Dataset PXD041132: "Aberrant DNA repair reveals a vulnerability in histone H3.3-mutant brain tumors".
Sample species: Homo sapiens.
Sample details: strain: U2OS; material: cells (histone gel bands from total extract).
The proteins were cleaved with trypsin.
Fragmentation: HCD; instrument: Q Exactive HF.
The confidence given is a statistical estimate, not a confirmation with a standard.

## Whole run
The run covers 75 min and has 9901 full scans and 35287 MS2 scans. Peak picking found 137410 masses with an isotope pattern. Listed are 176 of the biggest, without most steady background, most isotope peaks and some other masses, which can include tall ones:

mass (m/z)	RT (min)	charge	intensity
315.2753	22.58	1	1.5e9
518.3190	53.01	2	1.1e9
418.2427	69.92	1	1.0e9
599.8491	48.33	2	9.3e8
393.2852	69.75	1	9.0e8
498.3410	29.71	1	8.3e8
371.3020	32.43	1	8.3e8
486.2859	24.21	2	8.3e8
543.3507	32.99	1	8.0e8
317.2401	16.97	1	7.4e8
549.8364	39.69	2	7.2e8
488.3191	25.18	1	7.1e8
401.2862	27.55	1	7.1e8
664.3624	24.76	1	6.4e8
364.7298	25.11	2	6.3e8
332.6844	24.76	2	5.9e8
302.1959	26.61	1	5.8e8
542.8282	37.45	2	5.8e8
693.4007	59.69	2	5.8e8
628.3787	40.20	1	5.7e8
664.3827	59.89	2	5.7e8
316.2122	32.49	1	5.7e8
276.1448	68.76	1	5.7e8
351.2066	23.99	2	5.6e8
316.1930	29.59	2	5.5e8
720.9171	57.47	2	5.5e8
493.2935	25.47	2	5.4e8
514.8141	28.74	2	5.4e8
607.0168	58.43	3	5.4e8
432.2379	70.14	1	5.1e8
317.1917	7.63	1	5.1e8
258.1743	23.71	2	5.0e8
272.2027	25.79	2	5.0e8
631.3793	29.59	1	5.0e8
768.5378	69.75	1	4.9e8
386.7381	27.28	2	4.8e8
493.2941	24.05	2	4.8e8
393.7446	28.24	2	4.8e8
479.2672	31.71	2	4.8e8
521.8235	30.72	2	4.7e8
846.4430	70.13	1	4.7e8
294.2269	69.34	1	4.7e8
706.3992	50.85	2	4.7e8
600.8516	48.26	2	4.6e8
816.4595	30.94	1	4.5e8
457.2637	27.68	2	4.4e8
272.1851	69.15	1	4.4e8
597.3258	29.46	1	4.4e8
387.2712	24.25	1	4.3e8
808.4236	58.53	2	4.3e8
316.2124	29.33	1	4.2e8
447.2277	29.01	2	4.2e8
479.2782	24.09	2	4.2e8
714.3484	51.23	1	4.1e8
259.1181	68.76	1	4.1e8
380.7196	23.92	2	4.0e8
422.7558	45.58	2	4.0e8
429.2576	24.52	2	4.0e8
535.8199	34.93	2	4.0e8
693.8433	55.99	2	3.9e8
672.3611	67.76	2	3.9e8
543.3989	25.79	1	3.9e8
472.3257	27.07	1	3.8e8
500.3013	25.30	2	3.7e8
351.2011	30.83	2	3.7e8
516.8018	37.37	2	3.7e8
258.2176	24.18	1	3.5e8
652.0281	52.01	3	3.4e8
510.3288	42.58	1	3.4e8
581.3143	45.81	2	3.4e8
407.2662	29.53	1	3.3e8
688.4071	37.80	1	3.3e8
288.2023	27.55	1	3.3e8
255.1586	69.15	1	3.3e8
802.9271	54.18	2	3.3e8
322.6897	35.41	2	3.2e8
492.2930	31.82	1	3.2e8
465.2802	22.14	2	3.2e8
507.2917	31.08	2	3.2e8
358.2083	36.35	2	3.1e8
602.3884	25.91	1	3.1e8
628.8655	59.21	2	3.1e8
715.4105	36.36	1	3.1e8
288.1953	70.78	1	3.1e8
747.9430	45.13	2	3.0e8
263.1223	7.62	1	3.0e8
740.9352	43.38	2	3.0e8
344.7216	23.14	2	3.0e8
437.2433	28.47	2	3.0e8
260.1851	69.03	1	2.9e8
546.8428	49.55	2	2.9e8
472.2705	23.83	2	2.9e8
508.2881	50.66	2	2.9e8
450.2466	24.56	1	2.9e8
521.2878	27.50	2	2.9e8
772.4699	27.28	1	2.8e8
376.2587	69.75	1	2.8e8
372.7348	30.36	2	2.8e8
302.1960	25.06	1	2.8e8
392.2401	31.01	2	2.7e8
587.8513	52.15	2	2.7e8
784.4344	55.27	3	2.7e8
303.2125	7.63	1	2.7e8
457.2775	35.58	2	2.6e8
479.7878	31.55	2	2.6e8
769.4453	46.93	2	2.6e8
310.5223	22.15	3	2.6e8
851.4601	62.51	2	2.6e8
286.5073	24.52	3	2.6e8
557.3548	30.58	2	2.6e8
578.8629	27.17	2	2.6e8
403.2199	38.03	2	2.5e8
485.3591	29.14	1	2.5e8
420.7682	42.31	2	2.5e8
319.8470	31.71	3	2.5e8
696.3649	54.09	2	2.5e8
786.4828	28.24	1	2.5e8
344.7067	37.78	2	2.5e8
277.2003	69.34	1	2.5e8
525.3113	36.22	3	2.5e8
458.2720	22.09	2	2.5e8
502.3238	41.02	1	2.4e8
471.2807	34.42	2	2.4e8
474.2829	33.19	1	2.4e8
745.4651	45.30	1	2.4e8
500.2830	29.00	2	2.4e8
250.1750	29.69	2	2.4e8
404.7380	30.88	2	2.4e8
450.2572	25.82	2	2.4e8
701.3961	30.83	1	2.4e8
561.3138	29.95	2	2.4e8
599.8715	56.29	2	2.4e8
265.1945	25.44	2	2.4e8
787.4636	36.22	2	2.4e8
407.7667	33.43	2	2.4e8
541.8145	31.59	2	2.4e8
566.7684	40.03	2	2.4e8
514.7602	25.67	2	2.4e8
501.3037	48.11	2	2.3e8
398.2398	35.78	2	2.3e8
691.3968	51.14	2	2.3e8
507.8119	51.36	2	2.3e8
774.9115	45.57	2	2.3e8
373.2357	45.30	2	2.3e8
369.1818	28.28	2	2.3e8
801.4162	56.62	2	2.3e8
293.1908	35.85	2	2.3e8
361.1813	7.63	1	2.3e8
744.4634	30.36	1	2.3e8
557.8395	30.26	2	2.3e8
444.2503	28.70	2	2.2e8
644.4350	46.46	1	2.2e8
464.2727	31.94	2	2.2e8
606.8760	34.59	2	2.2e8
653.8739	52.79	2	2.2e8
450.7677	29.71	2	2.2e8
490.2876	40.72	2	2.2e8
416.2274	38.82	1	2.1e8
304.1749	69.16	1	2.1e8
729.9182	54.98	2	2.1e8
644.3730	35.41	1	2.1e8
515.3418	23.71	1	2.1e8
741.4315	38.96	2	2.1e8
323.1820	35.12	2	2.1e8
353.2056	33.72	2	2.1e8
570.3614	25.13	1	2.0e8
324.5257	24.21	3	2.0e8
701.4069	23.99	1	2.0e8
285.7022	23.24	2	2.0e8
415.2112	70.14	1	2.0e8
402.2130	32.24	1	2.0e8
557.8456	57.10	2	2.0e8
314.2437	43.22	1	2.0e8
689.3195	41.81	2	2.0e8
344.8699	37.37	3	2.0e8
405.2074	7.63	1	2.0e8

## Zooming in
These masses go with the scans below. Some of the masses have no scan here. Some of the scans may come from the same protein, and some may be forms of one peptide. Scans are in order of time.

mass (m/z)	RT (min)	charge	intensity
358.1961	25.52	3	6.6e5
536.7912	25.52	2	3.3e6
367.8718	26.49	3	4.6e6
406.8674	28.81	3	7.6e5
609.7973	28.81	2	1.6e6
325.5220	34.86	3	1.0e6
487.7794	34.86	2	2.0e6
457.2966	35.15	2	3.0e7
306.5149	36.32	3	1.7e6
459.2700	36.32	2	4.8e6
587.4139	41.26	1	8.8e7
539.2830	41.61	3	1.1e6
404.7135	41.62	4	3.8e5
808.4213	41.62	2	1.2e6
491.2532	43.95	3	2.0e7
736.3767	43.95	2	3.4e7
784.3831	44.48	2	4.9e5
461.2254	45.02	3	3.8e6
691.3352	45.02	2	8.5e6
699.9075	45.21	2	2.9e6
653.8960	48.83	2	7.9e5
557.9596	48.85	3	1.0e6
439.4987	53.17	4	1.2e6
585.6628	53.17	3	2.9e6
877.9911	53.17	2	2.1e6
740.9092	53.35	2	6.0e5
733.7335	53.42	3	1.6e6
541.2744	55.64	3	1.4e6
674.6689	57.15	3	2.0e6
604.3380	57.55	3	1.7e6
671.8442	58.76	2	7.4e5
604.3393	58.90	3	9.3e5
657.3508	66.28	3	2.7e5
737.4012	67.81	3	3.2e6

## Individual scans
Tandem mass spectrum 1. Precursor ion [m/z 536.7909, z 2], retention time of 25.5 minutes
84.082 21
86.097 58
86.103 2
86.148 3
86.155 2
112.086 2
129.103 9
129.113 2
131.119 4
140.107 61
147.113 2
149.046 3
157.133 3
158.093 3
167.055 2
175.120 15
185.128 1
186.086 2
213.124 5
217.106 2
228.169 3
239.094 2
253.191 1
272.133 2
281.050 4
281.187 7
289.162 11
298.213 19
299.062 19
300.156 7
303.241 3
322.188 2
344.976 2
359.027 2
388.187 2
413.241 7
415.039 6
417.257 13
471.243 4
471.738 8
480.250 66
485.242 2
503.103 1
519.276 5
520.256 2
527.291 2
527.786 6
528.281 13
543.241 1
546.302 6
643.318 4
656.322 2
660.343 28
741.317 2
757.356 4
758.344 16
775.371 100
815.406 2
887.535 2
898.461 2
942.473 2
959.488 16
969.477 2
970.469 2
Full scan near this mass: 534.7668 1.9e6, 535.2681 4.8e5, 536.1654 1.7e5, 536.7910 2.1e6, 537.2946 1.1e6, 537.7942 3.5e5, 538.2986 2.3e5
Explained peaks:
ion	m/z
y1 +R	175.120
y2 +N	289.162
y3 +K	417.257
y4 +E	546.302
y5 +N	660.343
y6 +D	775.371
y6^2+	388.187
y7 +K[Propionyl]	959.488
y7^2+	480.250
b2 +LK[Propionyl]	298.213
b3 +D	413.241
b5 +NE	656.322
b7 +KN	898.461
y1-NH3	158.093
y2-NH3	272.133
y5-NH3	643.318
y6-H2O	757.356
y6-NH3	758.344
y7-NH3	942.473
y7-H2O^2+	471.243
y7-NH3^2+	471.738
b2-NH3	281.187
precursor-H2O^2+	527.786
precursor-NH3^2+	528.281
internal-K[Propionyl]D	300.156
internal-K[Propionyl]DNE	543.241
imm. K-NH3	84.082
imm. L/I	86.097
imm. R-NH3	112.086
imm. R	129.113
First choice: LK[Propionyl]DNEKNR
Probability: 90%
From: Spliceosome RNA helicase DDX39B (DDX39B, Q13838)

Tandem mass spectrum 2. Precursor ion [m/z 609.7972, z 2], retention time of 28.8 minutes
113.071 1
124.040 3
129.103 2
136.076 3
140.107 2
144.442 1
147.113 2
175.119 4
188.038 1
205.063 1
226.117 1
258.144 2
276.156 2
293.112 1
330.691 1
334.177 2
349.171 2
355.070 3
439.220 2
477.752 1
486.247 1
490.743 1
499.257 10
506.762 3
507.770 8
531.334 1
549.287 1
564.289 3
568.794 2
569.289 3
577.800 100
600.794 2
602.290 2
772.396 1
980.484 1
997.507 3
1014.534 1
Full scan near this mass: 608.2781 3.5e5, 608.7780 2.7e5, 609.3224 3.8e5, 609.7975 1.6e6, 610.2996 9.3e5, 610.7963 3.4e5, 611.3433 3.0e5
Explained peaks:
ion	m/z
y1 +R	175.119
y4 +RLS	531.334
y5^2+ +E	330.691
y8 +PQE	1014.534
y8^2+	507.770
b2 +GM[Oxidation]	205.063
y6-NH3	772.396
y8-NH3	997.507
y8-NH3^2+	499.257
b9-CH4SO	980.484
precursor-CH4SO^2+	577.800
precursor-H2O^2+	600.794
First choice: GM[Oxidation]PQEERLSR
Probability: 90%
From: Spliceosome RNA helicase DDX39B (DDX39B, Q13838)

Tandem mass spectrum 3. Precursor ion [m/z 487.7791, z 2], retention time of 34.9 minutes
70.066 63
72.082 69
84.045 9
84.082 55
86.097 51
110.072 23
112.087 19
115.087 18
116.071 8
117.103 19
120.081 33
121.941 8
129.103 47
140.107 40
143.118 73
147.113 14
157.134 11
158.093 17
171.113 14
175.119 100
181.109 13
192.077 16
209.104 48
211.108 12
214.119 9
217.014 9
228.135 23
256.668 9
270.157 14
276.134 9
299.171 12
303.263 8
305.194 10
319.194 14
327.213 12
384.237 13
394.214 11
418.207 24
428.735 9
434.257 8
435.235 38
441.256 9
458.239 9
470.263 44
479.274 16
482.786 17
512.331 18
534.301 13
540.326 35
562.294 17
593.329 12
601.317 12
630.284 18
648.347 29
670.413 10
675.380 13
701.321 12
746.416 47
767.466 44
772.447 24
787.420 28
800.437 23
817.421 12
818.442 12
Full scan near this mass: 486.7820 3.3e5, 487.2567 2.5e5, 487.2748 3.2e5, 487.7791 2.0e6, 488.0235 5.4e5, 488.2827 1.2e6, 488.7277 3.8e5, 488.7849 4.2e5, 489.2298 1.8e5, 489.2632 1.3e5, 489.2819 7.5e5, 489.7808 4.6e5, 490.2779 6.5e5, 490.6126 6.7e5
Explained peaks:
ion	m/z
y1 +R	175.119
y3 +PY	435.235
y4 +V	534.301
y5 +N	648.347
b2 +GI	171.113
b3 +R	327.213
b4 +N	441.256
b5 +V	540.326
b6^2+ +P	319.194
b7 +Y	800.437
y1-NH3	158.093
y3-NH3	418.207
y6-NH3	787.420
y6-NH3^2+	394.214
a2	143.118
a5	512.331
a7	772.447
precursor-NH3^2+	479.274
internal-NV	214.119
internal-IRN	384.237
imm. P	70.066
imm. V	72.082
imm. L/I	86.097
imm. R-NH3	112.087
First choice: GIRNVPYR
Probability: 99%
From: Large ribosomal subunit protein eL31 (RPL31, P62899)

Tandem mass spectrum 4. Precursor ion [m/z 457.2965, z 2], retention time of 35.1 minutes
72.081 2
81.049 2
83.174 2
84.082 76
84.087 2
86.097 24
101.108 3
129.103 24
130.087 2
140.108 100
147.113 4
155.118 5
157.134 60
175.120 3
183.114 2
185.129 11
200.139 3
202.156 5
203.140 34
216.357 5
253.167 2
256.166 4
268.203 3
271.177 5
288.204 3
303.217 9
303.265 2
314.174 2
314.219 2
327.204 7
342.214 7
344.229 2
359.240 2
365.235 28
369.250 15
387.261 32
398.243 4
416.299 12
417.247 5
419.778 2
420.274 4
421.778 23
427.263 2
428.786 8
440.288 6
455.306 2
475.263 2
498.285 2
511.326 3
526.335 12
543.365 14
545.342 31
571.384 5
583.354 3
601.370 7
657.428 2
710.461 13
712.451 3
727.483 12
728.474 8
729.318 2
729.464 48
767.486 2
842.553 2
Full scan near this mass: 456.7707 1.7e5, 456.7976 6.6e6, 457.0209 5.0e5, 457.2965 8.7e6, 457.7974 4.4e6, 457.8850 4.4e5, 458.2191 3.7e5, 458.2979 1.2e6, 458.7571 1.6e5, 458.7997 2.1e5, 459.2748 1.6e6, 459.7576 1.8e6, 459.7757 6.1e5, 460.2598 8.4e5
Explained peaks:
ion	m/z
y1 +K	147.113
y2 +R	303.217
y3 +I	416.299
y4 +E	545.342
y5 +K[Propionyl]	729.464
y5^2+	365.235
y6 +L	842.553
y6^2+	421.778
b2 +AL	185.129
b3 +K[Propionyl]	369.250
b6 +EIR	767.486
y1-H2O	129.103
y1-NH3	130.087
a2	157.134
internal-K[Propionyl]EIR	583.354
imm. K-NH3	84.082
imm. L/I	86.097
imm. K	101.108
First choice: ALK[Propionyl]EIRK
Probability: 90%
From: Large ribosomal subunit protein eL31 (RPL31, P62899)

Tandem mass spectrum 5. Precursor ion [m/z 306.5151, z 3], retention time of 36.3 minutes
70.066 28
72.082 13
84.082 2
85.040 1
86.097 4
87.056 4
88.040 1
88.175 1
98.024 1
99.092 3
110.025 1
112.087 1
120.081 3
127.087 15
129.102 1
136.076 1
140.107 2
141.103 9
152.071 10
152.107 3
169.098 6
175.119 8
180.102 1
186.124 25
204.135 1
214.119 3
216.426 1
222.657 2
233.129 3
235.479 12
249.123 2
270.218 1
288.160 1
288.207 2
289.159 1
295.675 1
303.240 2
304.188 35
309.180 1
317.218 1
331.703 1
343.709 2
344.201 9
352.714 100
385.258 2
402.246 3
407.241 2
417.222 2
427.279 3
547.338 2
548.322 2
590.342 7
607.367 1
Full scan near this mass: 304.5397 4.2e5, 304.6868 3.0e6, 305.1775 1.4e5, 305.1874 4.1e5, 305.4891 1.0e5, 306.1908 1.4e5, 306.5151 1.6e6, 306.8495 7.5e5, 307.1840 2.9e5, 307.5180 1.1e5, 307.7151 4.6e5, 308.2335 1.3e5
Explained peaks:
ion	m/z
y1 +R	175.119
y2 +I	288.207
y3^2+ +R	222.657
y4 +Y	607.367
y4^2+	304.188
y5^2+ +P	352.714
y5^3+	235.479
y6^2+ +V	402.246
b2 +NV	214.119
y3-NH3	427.279
y4-NH3	590.342
y4-NH3^2+	295.675
y5-NH3^2+	344.201
a1	87.056
a2	186.124
imm. P	70.066
imm. V	72.082
imm. L/I	86.097
imm. R-NH3	112.087
imm. Y	136.076
First choice: NVPYRIR
Probability: 99%
From: Large ribosomal subunit protein eL31 (RPL31, P62899)

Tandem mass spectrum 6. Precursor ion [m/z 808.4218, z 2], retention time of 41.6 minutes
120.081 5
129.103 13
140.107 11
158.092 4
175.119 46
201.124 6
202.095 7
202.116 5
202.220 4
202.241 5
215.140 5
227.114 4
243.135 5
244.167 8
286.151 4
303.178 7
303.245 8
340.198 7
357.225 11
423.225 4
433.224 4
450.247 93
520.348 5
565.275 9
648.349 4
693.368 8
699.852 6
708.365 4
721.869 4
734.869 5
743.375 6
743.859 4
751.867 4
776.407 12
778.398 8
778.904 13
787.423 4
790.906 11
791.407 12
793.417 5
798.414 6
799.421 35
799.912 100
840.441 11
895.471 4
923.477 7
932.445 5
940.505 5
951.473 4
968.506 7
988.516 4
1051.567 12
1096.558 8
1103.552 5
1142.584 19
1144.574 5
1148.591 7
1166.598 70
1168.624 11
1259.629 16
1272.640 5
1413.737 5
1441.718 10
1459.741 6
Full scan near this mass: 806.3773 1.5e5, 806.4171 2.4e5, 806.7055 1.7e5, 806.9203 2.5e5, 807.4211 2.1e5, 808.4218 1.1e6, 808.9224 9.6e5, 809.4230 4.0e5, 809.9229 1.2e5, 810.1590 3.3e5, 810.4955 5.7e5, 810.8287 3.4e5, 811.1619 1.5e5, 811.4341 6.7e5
Explained peaks:
ion	m/z
y1 +R	175.119
y2 +Q	303.178
y3 +F	450.247
y4 +D	565.275
y5 +K	693.368
y6 +F	840.441
y7 +Q	968.506
y8 +Q	1096.558
y9 +Y	1259.629
y10^2+ +R	708.365
b2 +LS	201.124
b3 +R	357.225
b5 +YQ	648.349
b6 +Q	776.407
b7 +F	923.477
b8 +K	1051.567
b9 +D	1166.598
b11 +FQ	1441.718
y1-NH3	158.092
y2-NH3	286.151
y3-NH3	433.224
y7-NH3	951.473
y10-NH3^2+	699.852
y11-NH3^2+	743.375
b3-NH3	340.198
b9-H2O	1148.591
a11	1413.737
precursor-H2O^2+	799.421
precursor-NH3^2+	799.912
imm. F	120.081
First choice: LSRYQQFKDFQR
Probability: 99%
From: Spliceosome RNA helicase DDX39B (DDX39B, Q13838) (or a close relative)

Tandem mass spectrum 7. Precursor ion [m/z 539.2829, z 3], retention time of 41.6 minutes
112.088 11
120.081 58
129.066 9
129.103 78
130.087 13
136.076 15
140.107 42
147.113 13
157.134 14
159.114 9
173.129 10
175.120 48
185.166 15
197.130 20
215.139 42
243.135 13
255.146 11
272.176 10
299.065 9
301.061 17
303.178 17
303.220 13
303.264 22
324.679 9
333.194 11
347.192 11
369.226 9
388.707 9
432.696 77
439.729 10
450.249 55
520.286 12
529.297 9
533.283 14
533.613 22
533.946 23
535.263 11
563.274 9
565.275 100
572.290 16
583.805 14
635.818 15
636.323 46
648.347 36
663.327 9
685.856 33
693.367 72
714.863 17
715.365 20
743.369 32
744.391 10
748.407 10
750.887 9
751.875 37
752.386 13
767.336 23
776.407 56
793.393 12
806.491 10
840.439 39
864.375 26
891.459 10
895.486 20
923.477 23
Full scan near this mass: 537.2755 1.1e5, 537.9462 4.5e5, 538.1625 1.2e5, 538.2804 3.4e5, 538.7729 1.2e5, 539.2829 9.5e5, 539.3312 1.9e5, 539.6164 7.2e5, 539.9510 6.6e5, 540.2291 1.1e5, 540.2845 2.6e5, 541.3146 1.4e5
The same neutral mass as scan 6, in a different charge state and at about the same time. The peaks in common include scan 6's b6, b7, y1, y2, y3, y4, y5 and y6.
Explained peaks:
ion	m/z
y1 +R	175.120
y2 +Q	303.178
y3 +F	450.249
y4 +D	565.275
y5 +K	693.367
y5^2+	347.192
y6 +F	840.439
y11^2+	751.875
b4	520.286
b5 +Q	648.347
b5^2+	324.679
b6 +Q	776.407
b6^2+	388.707
b7 +F	923.477
b9^2+ +KD	583.805
y11-NH3^2+	743.369
a2	173.129
a6	748.407
a7	895.486
precursor-H2O^3+	533.283
precursor-NH3^3+	533.613
internal-SRYQ	535.263
imm. R-NH3	112.088
imm. F	120.081
imm. Y	136.076
precursor-NH3^3+ iso1	533.946
First choice: LSRYQQFKDFQR
Probability: 99%
From: Spliceosome RNA helicase DDX39B (DDX39B, Q13838) (or a close relative)

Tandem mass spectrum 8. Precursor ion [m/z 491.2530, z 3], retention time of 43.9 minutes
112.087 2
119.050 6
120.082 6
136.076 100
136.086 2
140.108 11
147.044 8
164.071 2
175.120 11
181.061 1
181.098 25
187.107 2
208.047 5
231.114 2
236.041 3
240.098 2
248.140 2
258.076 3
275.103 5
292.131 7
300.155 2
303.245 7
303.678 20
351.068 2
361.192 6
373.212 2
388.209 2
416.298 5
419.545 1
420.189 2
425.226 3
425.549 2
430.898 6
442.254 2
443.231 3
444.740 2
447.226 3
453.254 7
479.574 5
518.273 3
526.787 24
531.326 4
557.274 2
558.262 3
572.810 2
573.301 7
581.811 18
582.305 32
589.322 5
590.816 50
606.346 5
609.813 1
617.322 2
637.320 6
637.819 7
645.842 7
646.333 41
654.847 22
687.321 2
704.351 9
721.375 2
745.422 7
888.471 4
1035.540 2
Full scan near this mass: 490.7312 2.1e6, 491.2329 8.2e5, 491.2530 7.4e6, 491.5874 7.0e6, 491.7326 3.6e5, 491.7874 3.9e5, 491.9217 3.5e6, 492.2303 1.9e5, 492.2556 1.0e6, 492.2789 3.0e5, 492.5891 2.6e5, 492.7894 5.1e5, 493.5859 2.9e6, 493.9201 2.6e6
Explained peaks:
ion	m/z
y1 +R	175.120
y4 +FQR	606.346
y4^2+	303.678
y5 +D	721.375
y5^2+	361.192
y6^2+ +K[Propionyl]	453.254
y7^2+ +F	526.787
y8^2+ +Q	590.816
y9^2+ +Q	654.847
b2 +YQ	292.131
b3 +Q	420.189
y3-NH3	442.254
y4-NH3	589.322
y5-NH3	704.351
y6-NH3	888.471
y6-NH3^2+	444.740
y7-NH3	1035.540
y7-NH3^2+	518.273
y8-H2O^2+	581.811
y8-NH3^2+	582.305
y9-H2O^2+	645.842
y9-NH3^2+	646.333
b2-NH3	275.103
internal-K[Propionyl]D	300.155
internal-FK[Propionyl]D	447.226
imm. R-NH3	112.087
imm. F	120.082
imm. Y	136.076
First choice: YQQFK[Propionyl]DFQRR
Probability: 90%
From: Spliceosome RNA helicase DDX39B (DDX39B, Q13838) (or a close relative)

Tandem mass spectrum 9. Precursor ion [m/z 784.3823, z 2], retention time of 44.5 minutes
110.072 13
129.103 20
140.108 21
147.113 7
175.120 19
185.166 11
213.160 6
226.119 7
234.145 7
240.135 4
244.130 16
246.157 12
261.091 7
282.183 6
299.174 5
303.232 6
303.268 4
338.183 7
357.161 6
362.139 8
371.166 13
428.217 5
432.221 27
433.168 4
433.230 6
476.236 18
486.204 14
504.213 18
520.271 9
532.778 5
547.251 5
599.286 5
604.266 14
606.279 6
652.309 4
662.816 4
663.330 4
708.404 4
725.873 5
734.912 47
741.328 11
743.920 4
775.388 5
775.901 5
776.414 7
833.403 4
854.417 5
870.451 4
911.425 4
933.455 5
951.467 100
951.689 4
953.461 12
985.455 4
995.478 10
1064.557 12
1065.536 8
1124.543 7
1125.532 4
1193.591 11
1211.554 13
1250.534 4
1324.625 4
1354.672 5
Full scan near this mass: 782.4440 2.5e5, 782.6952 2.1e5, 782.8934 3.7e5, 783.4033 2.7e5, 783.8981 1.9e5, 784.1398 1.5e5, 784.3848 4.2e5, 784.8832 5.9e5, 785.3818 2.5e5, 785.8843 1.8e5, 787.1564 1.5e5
Explained peaks:
ion	m/z
y1 +R	175.120
y2 +A	246.157
y4 +GE	432.221
y5 +N[Deamidated]	547.251
y6 +G	604.266
y7 +H	741.328
y7^2+	371.166
y8 +I	854.417
y9 +P	951.467
y9^2+	476.236
y10 +I	1064.557
y10^2+	532.778
y11 +E	1193.591
y12 +M	1324.625
y12^2+	662.816
b3 +AAT	244.130
b5 +ME	504.213
y9-H2O	933.455
b3-H2O	226.119
b4-H2O	357.161
b5-H2O	486.204
b6-H2O	599.286
internal-ME	261.091
internal-TME	362.139
imm. H	110.072
First choice: AATMEIPIHGN[Deamidated]GEAR
Probability: 99%
From: Arfaptin-2 (ARFIP2, P53365)

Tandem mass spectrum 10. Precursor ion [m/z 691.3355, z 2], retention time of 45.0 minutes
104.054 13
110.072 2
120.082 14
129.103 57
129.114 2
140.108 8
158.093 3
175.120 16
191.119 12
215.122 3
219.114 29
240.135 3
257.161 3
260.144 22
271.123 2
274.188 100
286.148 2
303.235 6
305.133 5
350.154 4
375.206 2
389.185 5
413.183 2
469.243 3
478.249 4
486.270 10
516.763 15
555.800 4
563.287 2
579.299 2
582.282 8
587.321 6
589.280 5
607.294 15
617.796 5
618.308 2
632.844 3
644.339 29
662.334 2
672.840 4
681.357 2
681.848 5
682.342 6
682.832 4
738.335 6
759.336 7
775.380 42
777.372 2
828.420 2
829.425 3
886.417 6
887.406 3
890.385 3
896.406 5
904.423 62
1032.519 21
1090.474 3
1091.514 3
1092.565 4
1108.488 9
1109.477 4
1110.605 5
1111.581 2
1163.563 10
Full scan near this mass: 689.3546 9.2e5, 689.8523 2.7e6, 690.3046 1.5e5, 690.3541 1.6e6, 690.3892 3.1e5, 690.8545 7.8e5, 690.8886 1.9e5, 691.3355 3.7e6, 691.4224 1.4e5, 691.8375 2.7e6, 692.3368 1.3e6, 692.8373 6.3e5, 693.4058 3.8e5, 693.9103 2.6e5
Explained peaks:
ion	m/z
y1 +R	175.120
y2 +V	274.188
y4 +PD	486.270
y5 +T	587.321
y6 +G	644.339
y7 +M	775.380
y8 +E	904.423
y9 +K	1032.519
y9^2+	516.763
y10 +M	1163.563
y10^2+	582.282
y11^2+ +A	617.796
b2 +FA	219.114
b3 +M	350.154
b4 +K	478.249
b5 +E	607.294
b6 +M	738.335
b8 +GT	896.406
b10 +PD	1108.488
y1-NH3	158.093
y2-NH3	257.161
y4-NH3	469.243
y8-H2O	886.417
b5-H2O	589.280
b10-H2O	1090.474
a2	191.119
a5	579.299
internal-MK	260.144
internal-MKE	389.185
imm. M	104.054
imm. F	120.082
imm. R	129.114
First choice: FAMKEMGTPDVR
Probability: 99%
From: Large ribosomal subunit protein eL31 (RPL31, P62899)

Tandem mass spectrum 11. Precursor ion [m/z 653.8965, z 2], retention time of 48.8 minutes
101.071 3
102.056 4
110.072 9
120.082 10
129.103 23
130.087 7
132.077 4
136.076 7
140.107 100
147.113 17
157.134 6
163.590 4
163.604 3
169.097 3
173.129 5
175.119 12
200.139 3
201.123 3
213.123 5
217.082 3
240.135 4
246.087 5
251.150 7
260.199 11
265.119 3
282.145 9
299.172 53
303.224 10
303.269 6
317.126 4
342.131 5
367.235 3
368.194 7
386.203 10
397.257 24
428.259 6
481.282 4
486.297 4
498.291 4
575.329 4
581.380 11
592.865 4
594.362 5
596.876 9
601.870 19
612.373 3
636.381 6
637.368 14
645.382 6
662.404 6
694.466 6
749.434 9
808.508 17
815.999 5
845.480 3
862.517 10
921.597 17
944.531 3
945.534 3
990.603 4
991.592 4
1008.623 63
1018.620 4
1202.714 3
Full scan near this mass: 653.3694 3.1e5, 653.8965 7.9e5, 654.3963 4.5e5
Explained peaks:
ion	m/z
y1 +K	147.113
y2 +I	260.199
y3 +H	397.257
y4 +K[Propionyl]	581.380
y5 +L	694.466
y6 +N	808.508
y7 +L	921.597
y8 +S	1008.623
y9^2+ +K[Propionyl]	596.876
b2 +NK[Propionyl]	299.172
b3 +S	386.203
y1-H2O	129.103
y1-NH3	130.087
y8-H2O	990.603
y8-NH3	991.592
b2-NH3	282.145
b3-H2O	368.194
b4-H2O	481.282
precursor-NH3^2+	645.382
internal-SL-CO	173.129
internal-SL	201.123
internal-HI	251.150
imm. H	110.072
First choice: NK[Propionyl]SLNLK[Propionyl]HIK
Probability: 90%
From: Spliceosome RNA helicase DDX39B (DDX39B, Q13838)

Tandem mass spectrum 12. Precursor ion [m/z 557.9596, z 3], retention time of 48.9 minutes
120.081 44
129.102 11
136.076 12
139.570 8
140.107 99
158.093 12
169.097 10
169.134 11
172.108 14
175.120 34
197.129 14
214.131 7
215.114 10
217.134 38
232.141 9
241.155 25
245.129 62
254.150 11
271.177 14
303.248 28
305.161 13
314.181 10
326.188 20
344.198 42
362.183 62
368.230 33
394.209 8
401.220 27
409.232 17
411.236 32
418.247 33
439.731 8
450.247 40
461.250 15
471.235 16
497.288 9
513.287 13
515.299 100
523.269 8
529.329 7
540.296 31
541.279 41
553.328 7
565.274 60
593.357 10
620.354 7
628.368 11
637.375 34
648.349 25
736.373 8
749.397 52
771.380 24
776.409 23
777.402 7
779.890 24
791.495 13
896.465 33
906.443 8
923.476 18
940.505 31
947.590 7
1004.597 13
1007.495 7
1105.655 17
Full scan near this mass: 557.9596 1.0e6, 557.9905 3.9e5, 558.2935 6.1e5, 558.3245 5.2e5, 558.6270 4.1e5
Compared with scan 6, the neutral mass is about 56.03 Da heavier. The peaks in common include scan 6's b5, b6, b7, y1, y3 and y4. Moved by the same mass, divided by the ion's charge: that scan's y5 to 749.397, y6 to 896.465, y10^2+ to 736.373.
Explained peaks:
ion	m/z
y1 +R	175.120
y3 +FQ	450.247
y4 +D	565.274
y5 +K[Propionyl]	749.397
y6 +F	896.465
y10^2+	736.373
y11^2+ +S	779.890
b5	648.349
b6 +Q	776.409
b7 +F	923.476
y1-NH3	158.093
y6-H2O^2+	439.731
y7-NH3	1007.495
y11-NH3^2+	771.380
b7-NH3	906.443
a5	620.354
imm. F	120.081
imm. Y	136.076
First choice: LSRYQQFK[Propionyl]DFQR
Probability: 90%
From: Spliceosome RNA helicase DDX39B (DDX39B, Q13838) (or a close relative)

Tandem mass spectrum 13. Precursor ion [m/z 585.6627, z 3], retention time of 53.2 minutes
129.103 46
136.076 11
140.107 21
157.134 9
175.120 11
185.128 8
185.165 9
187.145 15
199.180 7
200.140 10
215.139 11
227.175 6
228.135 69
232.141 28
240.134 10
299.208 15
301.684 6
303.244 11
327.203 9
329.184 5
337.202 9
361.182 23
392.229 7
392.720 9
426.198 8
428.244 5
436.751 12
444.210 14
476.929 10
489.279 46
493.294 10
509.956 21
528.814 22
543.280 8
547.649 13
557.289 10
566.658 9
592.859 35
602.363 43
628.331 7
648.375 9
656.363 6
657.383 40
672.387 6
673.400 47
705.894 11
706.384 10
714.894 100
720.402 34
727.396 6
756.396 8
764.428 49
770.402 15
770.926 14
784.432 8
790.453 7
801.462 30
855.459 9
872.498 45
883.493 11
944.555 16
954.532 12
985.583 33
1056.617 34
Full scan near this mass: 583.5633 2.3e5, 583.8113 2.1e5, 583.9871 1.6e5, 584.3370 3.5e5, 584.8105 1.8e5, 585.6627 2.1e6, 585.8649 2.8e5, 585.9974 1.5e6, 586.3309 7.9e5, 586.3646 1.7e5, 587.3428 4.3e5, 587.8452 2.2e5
Explained peaks:
ion	m/z
y1 +R	175.120
y2 +G	232.141
y3 +E	361.182
y4 +K	489.279
y5 +L	602.363
y5^2+	301.684
y6 +A	673.400
y6^2+	337.202
y7 +Q	801.462
y8 +A	872.498
y8^2+	436.751
y9 +L	985.583
y9^2+	493.294
y10 +A	1056.617
y10^2+	528.814
y11^2+ +K	592.859
y12^2+ +E	657.383
y13^2+ +D	714.894
y14^2+ +V	764.428
y14^3+	509.956
y15^3+ +L	547.649
y16^3+ +G	566.658
b3 +GGL	228.135
b4 +V	327.203
b8	770.402
b9 +L	883.493
b10 +A	954.532
y7-NH3	784.432
y7-H2O^2+	392.229
y7-NH3^2+	392.720
y12-H2O^2+	648.375
y13-H2O^2+	705.894
y13-NH3^2+	706.384
a3	200.140
a4	299.208
internal-AL-CO	157.134
internal-AL	185.128
internal-EKA	329.184
internal-DEKA	444.210
First choice: GGLVDEKALAQALKEGR
Probability: 99%
From: C-terminal-binding protein 2 (CTBP2, P56545) (or a close relative)

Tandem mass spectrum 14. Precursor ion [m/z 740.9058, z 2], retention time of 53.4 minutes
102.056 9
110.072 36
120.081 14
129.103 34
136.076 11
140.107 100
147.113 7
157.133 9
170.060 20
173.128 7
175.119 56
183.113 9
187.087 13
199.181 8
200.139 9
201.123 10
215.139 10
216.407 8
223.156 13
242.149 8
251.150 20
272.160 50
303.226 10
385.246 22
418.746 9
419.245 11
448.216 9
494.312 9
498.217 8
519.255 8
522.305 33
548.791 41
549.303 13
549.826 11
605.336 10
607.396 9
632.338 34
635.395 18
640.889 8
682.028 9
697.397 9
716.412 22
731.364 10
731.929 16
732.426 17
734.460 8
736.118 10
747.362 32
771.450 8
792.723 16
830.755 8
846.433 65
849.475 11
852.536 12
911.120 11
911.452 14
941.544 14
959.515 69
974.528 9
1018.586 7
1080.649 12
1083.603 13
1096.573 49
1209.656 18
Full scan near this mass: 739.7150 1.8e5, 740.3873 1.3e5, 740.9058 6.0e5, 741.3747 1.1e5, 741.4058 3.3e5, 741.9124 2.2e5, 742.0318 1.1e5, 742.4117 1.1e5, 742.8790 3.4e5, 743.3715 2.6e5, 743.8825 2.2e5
Explained peaks:
ion	m/z
y1 +R	175.119
y4 +GSE	448.216
y5 +A	519.255
y6 +L	632.338
y7 +D	747.362
y8 +V	846.433
y9 +L	959.515
y10 +H	1096.573
y10^2+	548.791
y11 +L	1209.656
y11^2+	605.336
y12^2+ +K[Propionyl]	697.397
b2 +SK[Propionyl]	272.160
b3 +L	385.246
b4 +H	522.305
b5 +L	635.395
b6 +V	734.460
b7 +D	849.475
a4	494.312
a5	607.396
internal-LH-CO	223.156
internal-LAG	242.149
internal-LH	251.150
imm. E	102.056
imm. H	110.072
First choice: SK[Propionyl]LHLVDLAGSER
Probability: 45%
Alternatives: SK[Propionyl]IHLVDLAGSER, probability 45%
Leucine and isoleucine cannot be told apart here.
From: Kinesin-like protein KIF16B (KIF16B, Q96L93) (or a close relative)

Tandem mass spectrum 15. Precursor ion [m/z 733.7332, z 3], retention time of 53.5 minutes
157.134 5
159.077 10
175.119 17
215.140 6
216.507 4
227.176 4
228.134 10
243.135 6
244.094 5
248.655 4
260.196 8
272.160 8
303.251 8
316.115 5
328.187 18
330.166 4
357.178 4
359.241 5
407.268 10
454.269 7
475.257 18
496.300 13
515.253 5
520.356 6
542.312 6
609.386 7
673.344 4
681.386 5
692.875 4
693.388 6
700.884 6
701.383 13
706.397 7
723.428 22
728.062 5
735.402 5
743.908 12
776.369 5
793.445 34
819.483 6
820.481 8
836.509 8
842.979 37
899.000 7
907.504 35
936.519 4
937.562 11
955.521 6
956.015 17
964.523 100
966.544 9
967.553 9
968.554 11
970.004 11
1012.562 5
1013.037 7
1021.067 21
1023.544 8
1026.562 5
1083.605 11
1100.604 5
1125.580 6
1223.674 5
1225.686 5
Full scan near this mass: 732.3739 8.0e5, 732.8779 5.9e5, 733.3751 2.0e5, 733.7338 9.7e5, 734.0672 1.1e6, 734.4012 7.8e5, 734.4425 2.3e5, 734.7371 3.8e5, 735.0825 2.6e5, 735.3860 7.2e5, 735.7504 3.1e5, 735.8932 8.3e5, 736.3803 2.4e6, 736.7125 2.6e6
Explained peaks:
ion	m/z
y1 +R	175.119
y2 +K[Propionyl]	359.241
y3 +H	496.300
y3^2+	248.655
y4 +I	609.386
y5 +N	723.428
y6 +I	836.509
y7 +T	937.562
y10^2+ +REY	693.388
y11^2+ +T	743.908
y12^2+ +V	793.445
y13^2+ +V	842.979
y14^2+ +E	907.504
y15^2+ +N	964.523
y16^2+ +I	1021.067
b2 +SA	159.077
b3 +I	272.160
b5 +NE	515.253
b17^2+	1013.037
y5-NH3	706.397
y6-NH3	819.483
y8-NH3	1083.605
y11-NH3^2+	735.402
y14-NH3^2+	899.000
y15-H2O^2+	955.521
y15-NH3^2+	956.015
y16-NH3^2+	1012.562
b12-H2O^2+	673.344
precursor-NH3^3+	728.062
internal-TI	215.140
internal-IN	228.134
internal-NE	244.094
internal-EVV	328.187
internal-INE	357.178
First choice: SAINEVVTREYTINIHK[Propionyl]R
Probability: 90%
From: Large ribosomal subunit protein eL31 (RPL31, P62899)

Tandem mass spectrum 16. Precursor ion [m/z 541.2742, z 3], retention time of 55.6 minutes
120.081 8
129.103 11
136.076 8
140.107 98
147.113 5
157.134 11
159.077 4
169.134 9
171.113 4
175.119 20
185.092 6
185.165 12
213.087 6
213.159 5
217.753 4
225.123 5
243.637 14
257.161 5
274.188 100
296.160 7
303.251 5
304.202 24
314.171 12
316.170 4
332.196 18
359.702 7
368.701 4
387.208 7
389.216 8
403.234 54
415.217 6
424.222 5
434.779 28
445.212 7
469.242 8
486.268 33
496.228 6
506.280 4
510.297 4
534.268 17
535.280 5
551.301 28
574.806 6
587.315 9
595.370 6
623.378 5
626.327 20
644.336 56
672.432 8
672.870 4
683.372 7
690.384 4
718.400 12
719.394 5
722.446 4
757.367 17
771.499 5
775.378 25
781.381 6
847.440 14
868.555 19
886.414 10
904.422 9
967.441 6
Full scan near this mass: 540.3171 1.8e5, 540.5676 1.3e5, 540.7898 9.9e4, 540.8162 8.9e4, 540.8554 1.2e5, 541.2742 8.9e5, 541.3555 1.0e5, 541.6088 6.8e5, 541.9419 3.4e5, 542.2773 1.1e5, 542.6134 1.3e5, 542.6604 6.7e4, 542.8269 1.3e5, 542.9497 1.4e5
Against scan 10, this peptide measures about 240.14 Da heavier. The peaks in common include scan 10's y1, y2, y4, y5, y6, y7 and y8. Moved by the same mass: that scan's b4 to 718.400 (b5 here), b5 to 847.440 (b6 here).
Explained peaks:
ion	m/z
y1 +R	175.119
y2 +V	274.188
y3 +D	389.216
y4 +P	486.268
y4^2+	243.637
y5 +T	587.315
y6 +G	644.336
y7 +M	775.378
y8 +E	904.422
b2 +K[Propionyl]F	332.196
b3 +A	403.234
b5 +MK[Propionyl]	718.400
b5^2+	359.702
b6 +E	847.440
b6^2+	424.222
y2-NH3	257.161
y4-NH3	469.242
y6-H2O	626.327
y7-H2O	757.367
y8-H2O	886.414
b6-H2O^2+	415.217
a1	157.134
a2	304.202
internal-GT	159.077
internal-PD-CO	185.092
internal-PD	213.087
internal-K[Propionyl]E-H2O	296.160
internal-K[Propionyl]E	314.171
internal-MK[Propionyl]	316.170
internal-AMK[Propionyl]	387.208
internal-MK[Propionyl]E	445.212
imm. F	120.081
First choice: K[Propionyl]FAMK[Propionyl]EMGTPDVR
Probability: 75%
Alternatives: [Propionyl]-KFAMK[Propionyl]EMGTPDVR, probability 10%; another sequence or form, probability 15%
The fragments leave the site open.
From: Large ribosomal subunit protein eL31 (RPL31, P62899)

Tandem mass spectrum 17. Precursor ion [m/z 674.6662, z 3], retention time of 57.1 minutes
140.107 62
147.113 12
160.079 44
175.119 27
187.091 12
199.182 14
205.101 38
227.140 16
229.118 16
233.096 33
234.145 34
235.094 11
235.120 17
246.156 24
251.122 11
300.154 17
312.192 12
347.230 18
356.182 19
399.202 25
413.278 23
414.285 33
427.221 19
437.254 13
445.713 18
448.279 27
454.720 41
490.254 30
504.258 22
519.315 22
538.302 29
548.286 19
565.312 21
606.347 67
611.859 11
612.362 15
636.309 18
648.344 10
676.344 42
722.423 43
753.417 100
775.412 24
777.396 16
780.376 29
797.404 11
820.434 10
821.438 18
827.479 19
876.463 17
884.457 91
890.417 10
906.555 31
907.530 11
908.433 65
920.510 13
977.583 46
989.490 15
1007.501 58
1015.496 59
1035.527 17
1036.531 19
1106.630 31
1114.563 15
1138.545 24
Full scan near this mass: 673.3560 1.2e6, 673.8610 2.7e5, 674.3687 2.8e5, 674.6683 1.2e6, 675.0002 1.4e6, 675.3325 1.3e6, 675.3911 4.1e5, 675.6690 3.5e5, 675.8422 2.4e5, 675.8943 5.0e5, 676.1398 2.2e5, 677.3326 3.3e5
Explained peaks:
ion	m/z
y1 +K	147.113
y2 +S	234.145
y3 +L	347.230
y4 +T	448.279
y5 +A	519.315
y6 +S	606.347
y7 +F	753.417
y8 +M	884.457
y9 +M	1015.496
y10 +V	1114.563
b2 +MT	233.096
b6	780.376
b7 +Q	908.433
b7^2+	454.720
b8 +V	1007.501
b8^2+	504.258
b9 +M	1138.545
b7-H2O	890.417
b7-H2O^2+	445.713
b8-H2O	989.490
a2	205.101
internal-PH	235.120
internal-PHEK[Propionyl]	548.286
internal-PHEK[Propionyl]Q	676.344
internal-PHEK[Propionyl]QV	775.412
First choice: MTPHEK[Propionyl]QVMMFSATLSK
Probability: 90%
From: Spliceosome RNA helicase DDX39B (DDX39B, Q13838)

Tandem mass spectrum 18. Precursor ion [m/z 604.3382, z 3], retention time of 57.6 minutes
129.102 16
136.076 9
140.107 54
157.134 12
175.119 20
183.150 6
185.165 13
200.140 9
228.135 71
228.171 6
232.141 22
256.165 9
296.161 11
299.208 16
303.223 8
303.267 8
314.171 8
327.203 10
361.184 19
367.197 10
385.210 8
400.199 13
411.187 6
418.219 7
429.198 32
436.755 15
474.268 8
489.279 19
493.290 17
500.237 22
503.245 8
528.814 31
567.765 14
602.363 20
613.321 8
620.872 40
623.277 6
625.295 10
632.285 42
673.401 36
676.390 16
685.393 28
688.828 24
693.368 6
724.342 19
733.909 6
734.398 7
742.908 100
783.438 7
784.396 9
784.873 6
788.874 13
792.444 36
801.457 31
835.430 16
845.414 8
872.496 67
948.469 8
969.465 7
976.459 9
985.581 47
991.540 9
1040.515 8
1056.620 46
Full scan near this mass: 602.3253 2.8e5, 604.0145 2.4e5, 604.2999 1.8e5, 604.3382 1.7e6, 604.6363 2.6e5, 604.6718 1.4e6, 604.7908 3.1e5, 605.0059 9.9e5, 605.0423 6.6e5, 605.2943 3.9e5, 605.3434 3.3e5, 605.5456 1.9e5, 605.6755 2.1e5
Compared with scan 13, the neutral mass is about 56.03 Da heavier. The peaks in common include scan 13's y6, y7, y8, y8^2+, y9, y9^2+, y10 and y10^2+. Moved by the same mass, divided by the ion's charge: that scan's y11^2+ to 620.872, y12^2+ to 685.393, y13^2+ to 742.908, y14^2+ to 792.444.
Explained peaks:
ion	m/z
y1 +R	175.119
y2 +G	232.141
y3 +E	361.184
y4 +K	489.279
y5 +L	602.363
y6 +A	673.401
y7 +Q	801.457
y8 +A	872.496
y8^2+	436.755
y9 +L	985.581
y9^2+	493.290
y10 +A	1056.620
y10^2+	528.814
y11^2+ +K[Propionyl]	620.872
y12^2+ +E	685.393
y13^2+ +D	742.908
y14^2+ +V	792.444
b3 +GGL	228.135
b4 +V	327.203
y12-H2O^2+	676.390
y13-H2O^2+	733.909
y13-NH3^2+	734.398
a3	200.140
a4	299.208
internal-K[Propionyl]A-CO	228.171
internal-K[Propionyl]A	256.165
internal-EK[Propionyl]-H2O	296.161
internal-EK[Propionyl]	314.171
internal-EK[Propionyl]A-H2O	367.197
internal-EK[Propionyl]A	385.210
internal-DEK[Propionyl]-H2O	411.187
internal-DEK[Propionyl]	429.198
internal-DEK[Propionyl]A	500.237
First choice: GGLVDEK[Propionyl]ALAQALKEGR
Probability: 90%
From: C-terminal-binding protein 2 (CTBP2, P56545) (or a close relative)

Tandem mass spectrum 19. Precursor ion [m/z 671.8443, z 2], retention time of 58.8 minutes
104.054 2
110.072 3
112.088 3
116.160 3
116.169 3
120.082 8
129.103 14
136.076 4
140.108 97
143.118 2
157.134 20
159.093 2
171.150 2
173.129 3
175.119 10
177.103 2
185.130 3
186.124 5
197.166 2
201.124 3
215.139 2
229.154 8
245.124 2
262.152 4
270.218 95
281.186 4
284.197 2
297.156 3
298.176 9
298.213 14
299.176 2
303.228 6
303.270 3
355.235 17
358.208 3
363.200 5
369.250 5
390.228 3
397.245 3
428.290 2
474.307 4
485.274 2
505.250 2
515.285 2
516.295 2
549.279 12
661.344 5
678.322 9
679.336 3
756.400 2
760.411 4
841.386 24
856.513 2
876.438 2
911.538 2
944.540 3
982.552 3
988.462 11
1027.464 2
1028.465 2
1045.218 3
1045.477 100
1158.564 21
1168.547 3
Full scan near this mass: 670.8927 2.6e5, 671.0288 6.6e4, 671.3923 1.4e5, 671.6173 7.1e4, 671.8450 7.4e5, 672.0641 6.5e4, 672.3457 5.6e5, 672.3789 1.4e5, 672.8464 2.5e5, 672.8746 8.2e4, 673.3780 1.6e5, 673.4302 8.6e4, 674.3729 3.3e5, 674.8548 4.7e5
Explained peaks:
ion	m/z
y1 +R	175.119
y2 +S	262.152
y3 +T	363.200
y4 +W	549.279
y5 +E	678.322
y6 +Y	841.386
y7 +F	988.462
y8 +G	1045.477
y9 +L	1158.564
b2 +K[Propionyl]L	298.213
b3 +G	355.235
y2-NH3	245.124
y8-H2O	1027.464
b2-NH3	281.186
b4-NH3	485.274
a1	157.134
a2	270.218
imm. R-NH3	112.088
imm. F	120.082
imm. Y	136.076
imm. W	159.093
y8-H2O iso1	1028.465
First choice: K[Propionyl]LGFYEWTSR
Probability: 85%
Alternatives: another sequence or form, probability 15%
From: Alpha-galactosidase A (GLA, P06280)

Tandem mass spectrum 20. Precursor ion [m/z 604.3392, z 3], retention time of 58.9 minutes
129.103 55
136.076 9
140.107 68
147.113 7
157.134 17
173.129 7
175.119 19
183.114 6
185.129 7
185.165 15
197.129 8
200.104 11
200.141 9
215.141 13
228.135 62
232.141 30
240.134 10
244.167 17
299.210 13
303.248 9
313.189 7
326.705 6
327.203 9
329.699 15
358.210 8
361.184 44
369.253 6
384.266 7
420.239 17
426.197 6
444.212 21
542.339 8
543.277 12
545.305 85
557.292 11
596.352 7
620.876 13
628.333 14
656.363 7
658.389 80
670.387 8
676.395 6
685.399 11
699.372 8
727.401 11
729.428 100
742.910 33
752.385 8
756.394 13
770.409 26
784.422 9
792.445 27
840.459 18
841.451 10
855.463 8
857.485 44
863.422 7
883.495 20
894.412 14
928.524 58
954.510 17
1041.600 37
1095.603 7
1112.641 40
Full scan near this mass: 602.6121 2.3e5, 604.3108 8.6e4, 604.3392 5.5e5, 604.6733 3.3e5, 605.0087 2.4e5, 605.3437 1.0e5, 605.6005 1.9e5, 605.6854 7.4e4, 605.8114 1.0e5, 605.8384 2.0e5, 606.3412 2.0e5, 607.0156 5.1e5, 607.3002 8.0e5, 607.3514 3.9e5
Same precursor as scan 18. A modification may sit on another residue here, which would move the fragments between the two sites. Shared peaks include scan 18's b4, y1, y2, y3, y11^2+, y12^2+, y13^2+ and y14^2+.
Explained peaks:
ion	m/z
y1 +R	175.119
y2 +G	232.141
y3 +E	361.184
y4 +K[Propionyl]	545.305
y5 +L	658.389
y5^2+	329.699
y6 +A	729.428
y7 +Q	857.485
y8 +A	928.524
y9 +L	1041.600
y10 +A	1112.641
y11^2+ +K	620.876
y12^2+ +E	685.399
y13^2+ +D	742.910
y14^2+ +V	792.445
b3 +GGL	228.135
b4 +V	327.203
b7 +DEK	699.372
b8 +A	770.409
b9 +L	883.495
y7-NH3	840.459
y7-H2O^2+	420.239
y12-H2O^2+	676.395
a3	200.141
a4	299.210
internal-AL-CO	157.134
internal-AL	185.129
internal-AQ	200.104
internal-LAQ	313.189
internal-ALK[Propionyl]	369.253
internal-DEKA	444.212
First choice: GGLVDEKALAQALK[Propionyl]EGR
Probability: 90%
From: C-terminal-binding protein 2 (CTBP2, P56545) (or a close relative)

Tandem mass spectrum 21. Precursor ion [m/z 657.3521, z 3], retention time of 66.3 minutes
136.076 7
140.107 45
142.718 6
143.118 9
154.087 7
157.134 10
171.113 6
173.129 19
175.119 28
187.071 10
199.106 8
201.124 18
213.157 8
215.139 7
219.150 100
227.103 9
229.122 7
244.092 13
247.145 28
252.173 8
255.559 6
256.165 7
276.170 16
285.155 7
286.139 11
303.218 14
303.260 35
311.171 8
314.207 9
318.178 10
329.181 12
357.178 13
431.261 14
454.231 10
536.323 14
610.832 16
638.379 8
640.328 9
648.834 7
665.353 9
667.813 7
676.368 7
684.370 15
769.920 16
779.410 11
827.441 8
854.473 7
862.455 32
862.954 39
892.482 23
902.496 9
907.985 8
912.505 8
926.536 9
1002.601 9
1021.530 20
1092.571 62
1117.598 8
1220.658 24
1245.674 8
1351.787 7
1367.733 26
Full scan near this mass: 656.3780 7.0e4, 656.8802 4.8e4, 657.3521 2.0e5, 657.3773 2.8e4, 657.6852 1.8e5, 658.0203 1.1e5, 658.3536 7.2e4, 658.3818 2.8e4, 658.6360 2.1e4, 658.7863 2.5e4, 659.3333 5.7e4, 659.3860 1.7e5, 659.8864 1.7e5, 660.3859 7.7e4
Explained peaks:
ion	m/z
y1 +R	175.119
y2 +T	276.170
y4 +FL	536.323
y5 +E	665.353
y6 +N	779.410
y7 +L	892.482
y8 +E	1021.530
y9 +A	1092.571
y10 +K	1220.658
y10^2+	610.832
y11 +F	1367.733
y11^2+	684.370
y15^2+	862.455
b2 +FV	247.145
b3 +A	318.178
a2	219.150
internal-VA-CO	143.118
internal-VA	171.113
internal-AD	187.071
internal-LT	215.139
internal-NE	244.092
internal-VAD	286.139
internal-KAE-H2O	311.171
internal-KAE	329.181
internal-ELN	357.178
y15^2+ iso1	862.954
First choice: FVADGIFKAELNEFLTR
Probability: 99%
From: Small ribosomal subunit protein uS3 (RPS3, P23396)

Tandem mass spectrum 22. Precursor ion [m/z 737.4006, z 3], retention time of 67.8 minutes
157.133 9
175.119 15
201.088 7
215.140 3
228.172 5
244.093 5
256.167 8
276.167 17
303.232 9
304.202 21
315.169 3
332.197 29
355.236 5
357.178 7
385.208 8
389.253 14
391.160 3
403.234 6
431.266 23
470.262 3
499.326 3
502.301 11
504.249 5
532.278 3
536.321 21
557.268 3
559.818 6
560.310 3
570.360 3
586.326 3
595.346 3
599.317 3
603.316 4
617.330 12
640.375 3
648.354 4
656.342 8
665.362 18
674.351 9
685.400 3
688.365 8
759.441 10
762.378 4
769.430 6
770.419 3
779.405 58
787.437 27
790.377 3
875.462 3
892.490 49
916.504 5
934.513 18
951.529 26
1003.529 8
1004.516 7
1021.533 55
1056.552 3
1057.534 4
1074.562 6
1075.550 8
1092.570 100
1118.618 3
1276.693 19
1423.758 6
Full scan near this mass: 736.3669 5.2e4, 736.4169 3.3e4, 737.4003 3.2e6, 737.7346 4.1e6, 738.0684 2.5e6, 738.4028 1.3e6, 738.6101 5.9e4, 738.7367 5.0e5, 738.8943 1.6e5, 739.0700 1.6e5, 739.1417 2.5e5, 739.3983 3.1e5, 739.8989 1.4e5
Compared with scan 21, this peptide measures about 240.15 Da heavier. The peaks in common include that scan's y1, y2, y4, y5, y6, y7, y8 and y9.
Explained peaks:
ion	m/z
y1 +R	175.119
y2 +T	276.167
y3 +L	389.253
y4 +F	536.321
y5 +E	665.362
y6 +N	779.405
y7 +L	892.490
y8 +E	1021.533
y9 +A	1092.570
y10 +K[Propionyl]	1276.693
y11 +F	1423.758
b2 +[Propionyl]-KF	332.197
b3 +V	431.266
b4 +A	502.301
b5 +D	617.330
b6 +G	674.351
b7 +I	787.437
b8 +F	934.513
b9 +K[Propionyl]	1118.618
b9^2+	559.818
y6-NH3	762.378
y7-NH3	875.462
y8-H2O	1003.529
y8-NH3	1004.516
y9-H2O	1074.562
y9-NH3	1075.550
b2-NH3	315.169
b5-H2O	599.317
b6-H2O	656.342
b7-H2O	769.430
b10-H2O^2+	586.326
a1	157.133
a2	304.202
a7	759.441
internal-AE	201.088
internal-LT	215.140
internal-K[Propionyl]A-CO	228.172
internal-NE	244.093
internal-K[Propionyl]A	256.167
internal-ELN	357.178
internal-K[Propionyl]AE	385.208
internal-NEF	391.160
internal-FK[Propionyl]A	403.234
internal-LNEF	504.249
internal-FK[Propionyl]AE	532.278
First choice: [Propionyl]-KFVADGIFK[Propionyl]AELNEFLTR
Probability: 65%
Alternatives: K[Propionyl]FVADGIFK[Propionyl]AELNEFLTR, probability 20%
The fragments leave the site open.
From: Small ribosomal subunit protein uS3 (RPS3, P23396)

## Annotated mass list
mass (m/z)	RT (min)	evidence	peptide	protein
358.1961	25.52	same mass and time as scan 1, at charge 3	LK[Propionyl]DNEKNR	DDX39B
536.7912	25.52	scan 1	LK[Propionyl]DNEKNR	DDX39B
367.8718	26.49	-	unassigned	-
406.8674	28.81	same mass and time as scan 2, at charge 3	GM[Oxidation]PQEERLSR	DDX39B
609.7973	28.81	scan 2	GM[Oxidation]PQEERLSR	DDX39B
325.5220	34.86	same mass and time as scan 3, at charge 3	GIRNVPYR	RPL31
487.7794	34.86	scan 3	GIRNVPYR	RPL31
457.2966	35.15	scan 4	ALK[Propionyl]EIRK	RPL31
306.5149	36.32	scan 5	NVPYRIR	RPL31
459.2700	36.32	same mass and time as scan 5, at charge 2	NVPYRIR	RPL31
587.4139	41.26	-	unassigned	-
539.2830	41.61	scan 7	LSRYQQFKDFQR	DDX39B (or a close relative)
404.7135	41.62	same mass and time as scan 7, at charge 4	LSRYQQFKDFQR	DDX39B (or a close relative)
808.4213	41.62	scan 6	LSRYQQFKDFQR	DDX39B (or a close relative)
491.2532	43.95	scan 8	YQQFK[Propionyl]DFQRR	DDX39B (or a close relative)
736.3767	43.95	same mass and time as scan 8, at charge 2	YQQFK[Propionyl]DFQRR	DDX39B (or a close relative)
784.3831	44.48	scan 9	AATMEIPIHGN[Deamidated]GEAR	ARFIP2
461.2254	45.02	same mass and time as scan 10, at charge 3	FAMKEMGTPDVR	RPL31
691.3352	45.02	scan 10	FAMKEMGTPDVR	RPL31
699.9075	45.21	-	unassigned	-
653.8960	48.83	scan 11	NK[Propionyl]SLNLK[Propionyl]HIK	DDX39B
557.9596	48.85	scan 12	LSRYQQFK[Propionyl]DFQR	DDX39B (or a close relative)
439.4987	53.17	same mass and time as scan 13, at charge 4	GGLVDEKALAQALKEGR	CTBP2 (or a close relative)
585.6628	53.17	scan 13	GGLVDEKALAQALKEGR	CTBP2 (or a close relative)
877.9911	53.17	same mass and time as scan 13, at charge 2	GGLVDEKALAQALKEGR	CTBP2 (or a close relative)
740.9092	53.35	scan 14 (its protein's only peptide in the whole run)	SK[Propionyl]LHLVDLAGSER (I or L uncertain)	KIF16B (or a close relative) (rests on one peptide)
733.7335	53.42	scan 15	SAINEVVTREYTINIHK[Propionyl]R	RPL31
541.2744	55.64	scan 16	K[Propionyl]FAMK[Propionyl]EMGTPDVR (site uncertain)	RPL31
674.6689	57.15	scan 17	MTPHEK[Propionyl]QVMMFSATLSK	DDX39B
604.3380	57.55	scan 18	GGLVDEK[Propionyl]ALAQALKEGR	CTBP2 (or a close relative)
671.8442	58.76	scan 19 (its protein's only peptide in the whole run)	K[Propionyl]LGFYEWTSR	GLA (rests on one peptide)
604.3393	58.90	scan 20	GGLVDEKALAQALK[Propionyl]EGR	CTBP2 (or a close relative)
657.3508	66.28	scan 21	FVADGIFKAELNEFLTR	RPS3
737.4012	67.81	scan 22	[Propionyl]-KFVADGIFK[Propionyl]AELNEFLTR (site uncertain)	RPS3

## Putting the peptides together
- Scans 1, 2, 6, 7, 8, 11, 12 and 17: 6 peptides of Spliceosome RNA helicase DDX39B (DDX39B, Q13838). These scans cover residues 182-191, 217-233, 269-276 and 320-339 of its 428 residues. 2 of the peptides could also come from a close relative.
- Scans 3, 4, 5, 10, 15 and 16: 6 peptides of Large ribosomal subunit protein eL31 (RPL31, P62899). These scans cover residues 15-32, 45-63 and 76-85 of its 125 residues.
- Scans 21 and 22: 2 peptides of Small ribosomal subunit protein uS3 (RPS3, P23396). These scans cover residues 10-27 of its 243 residues.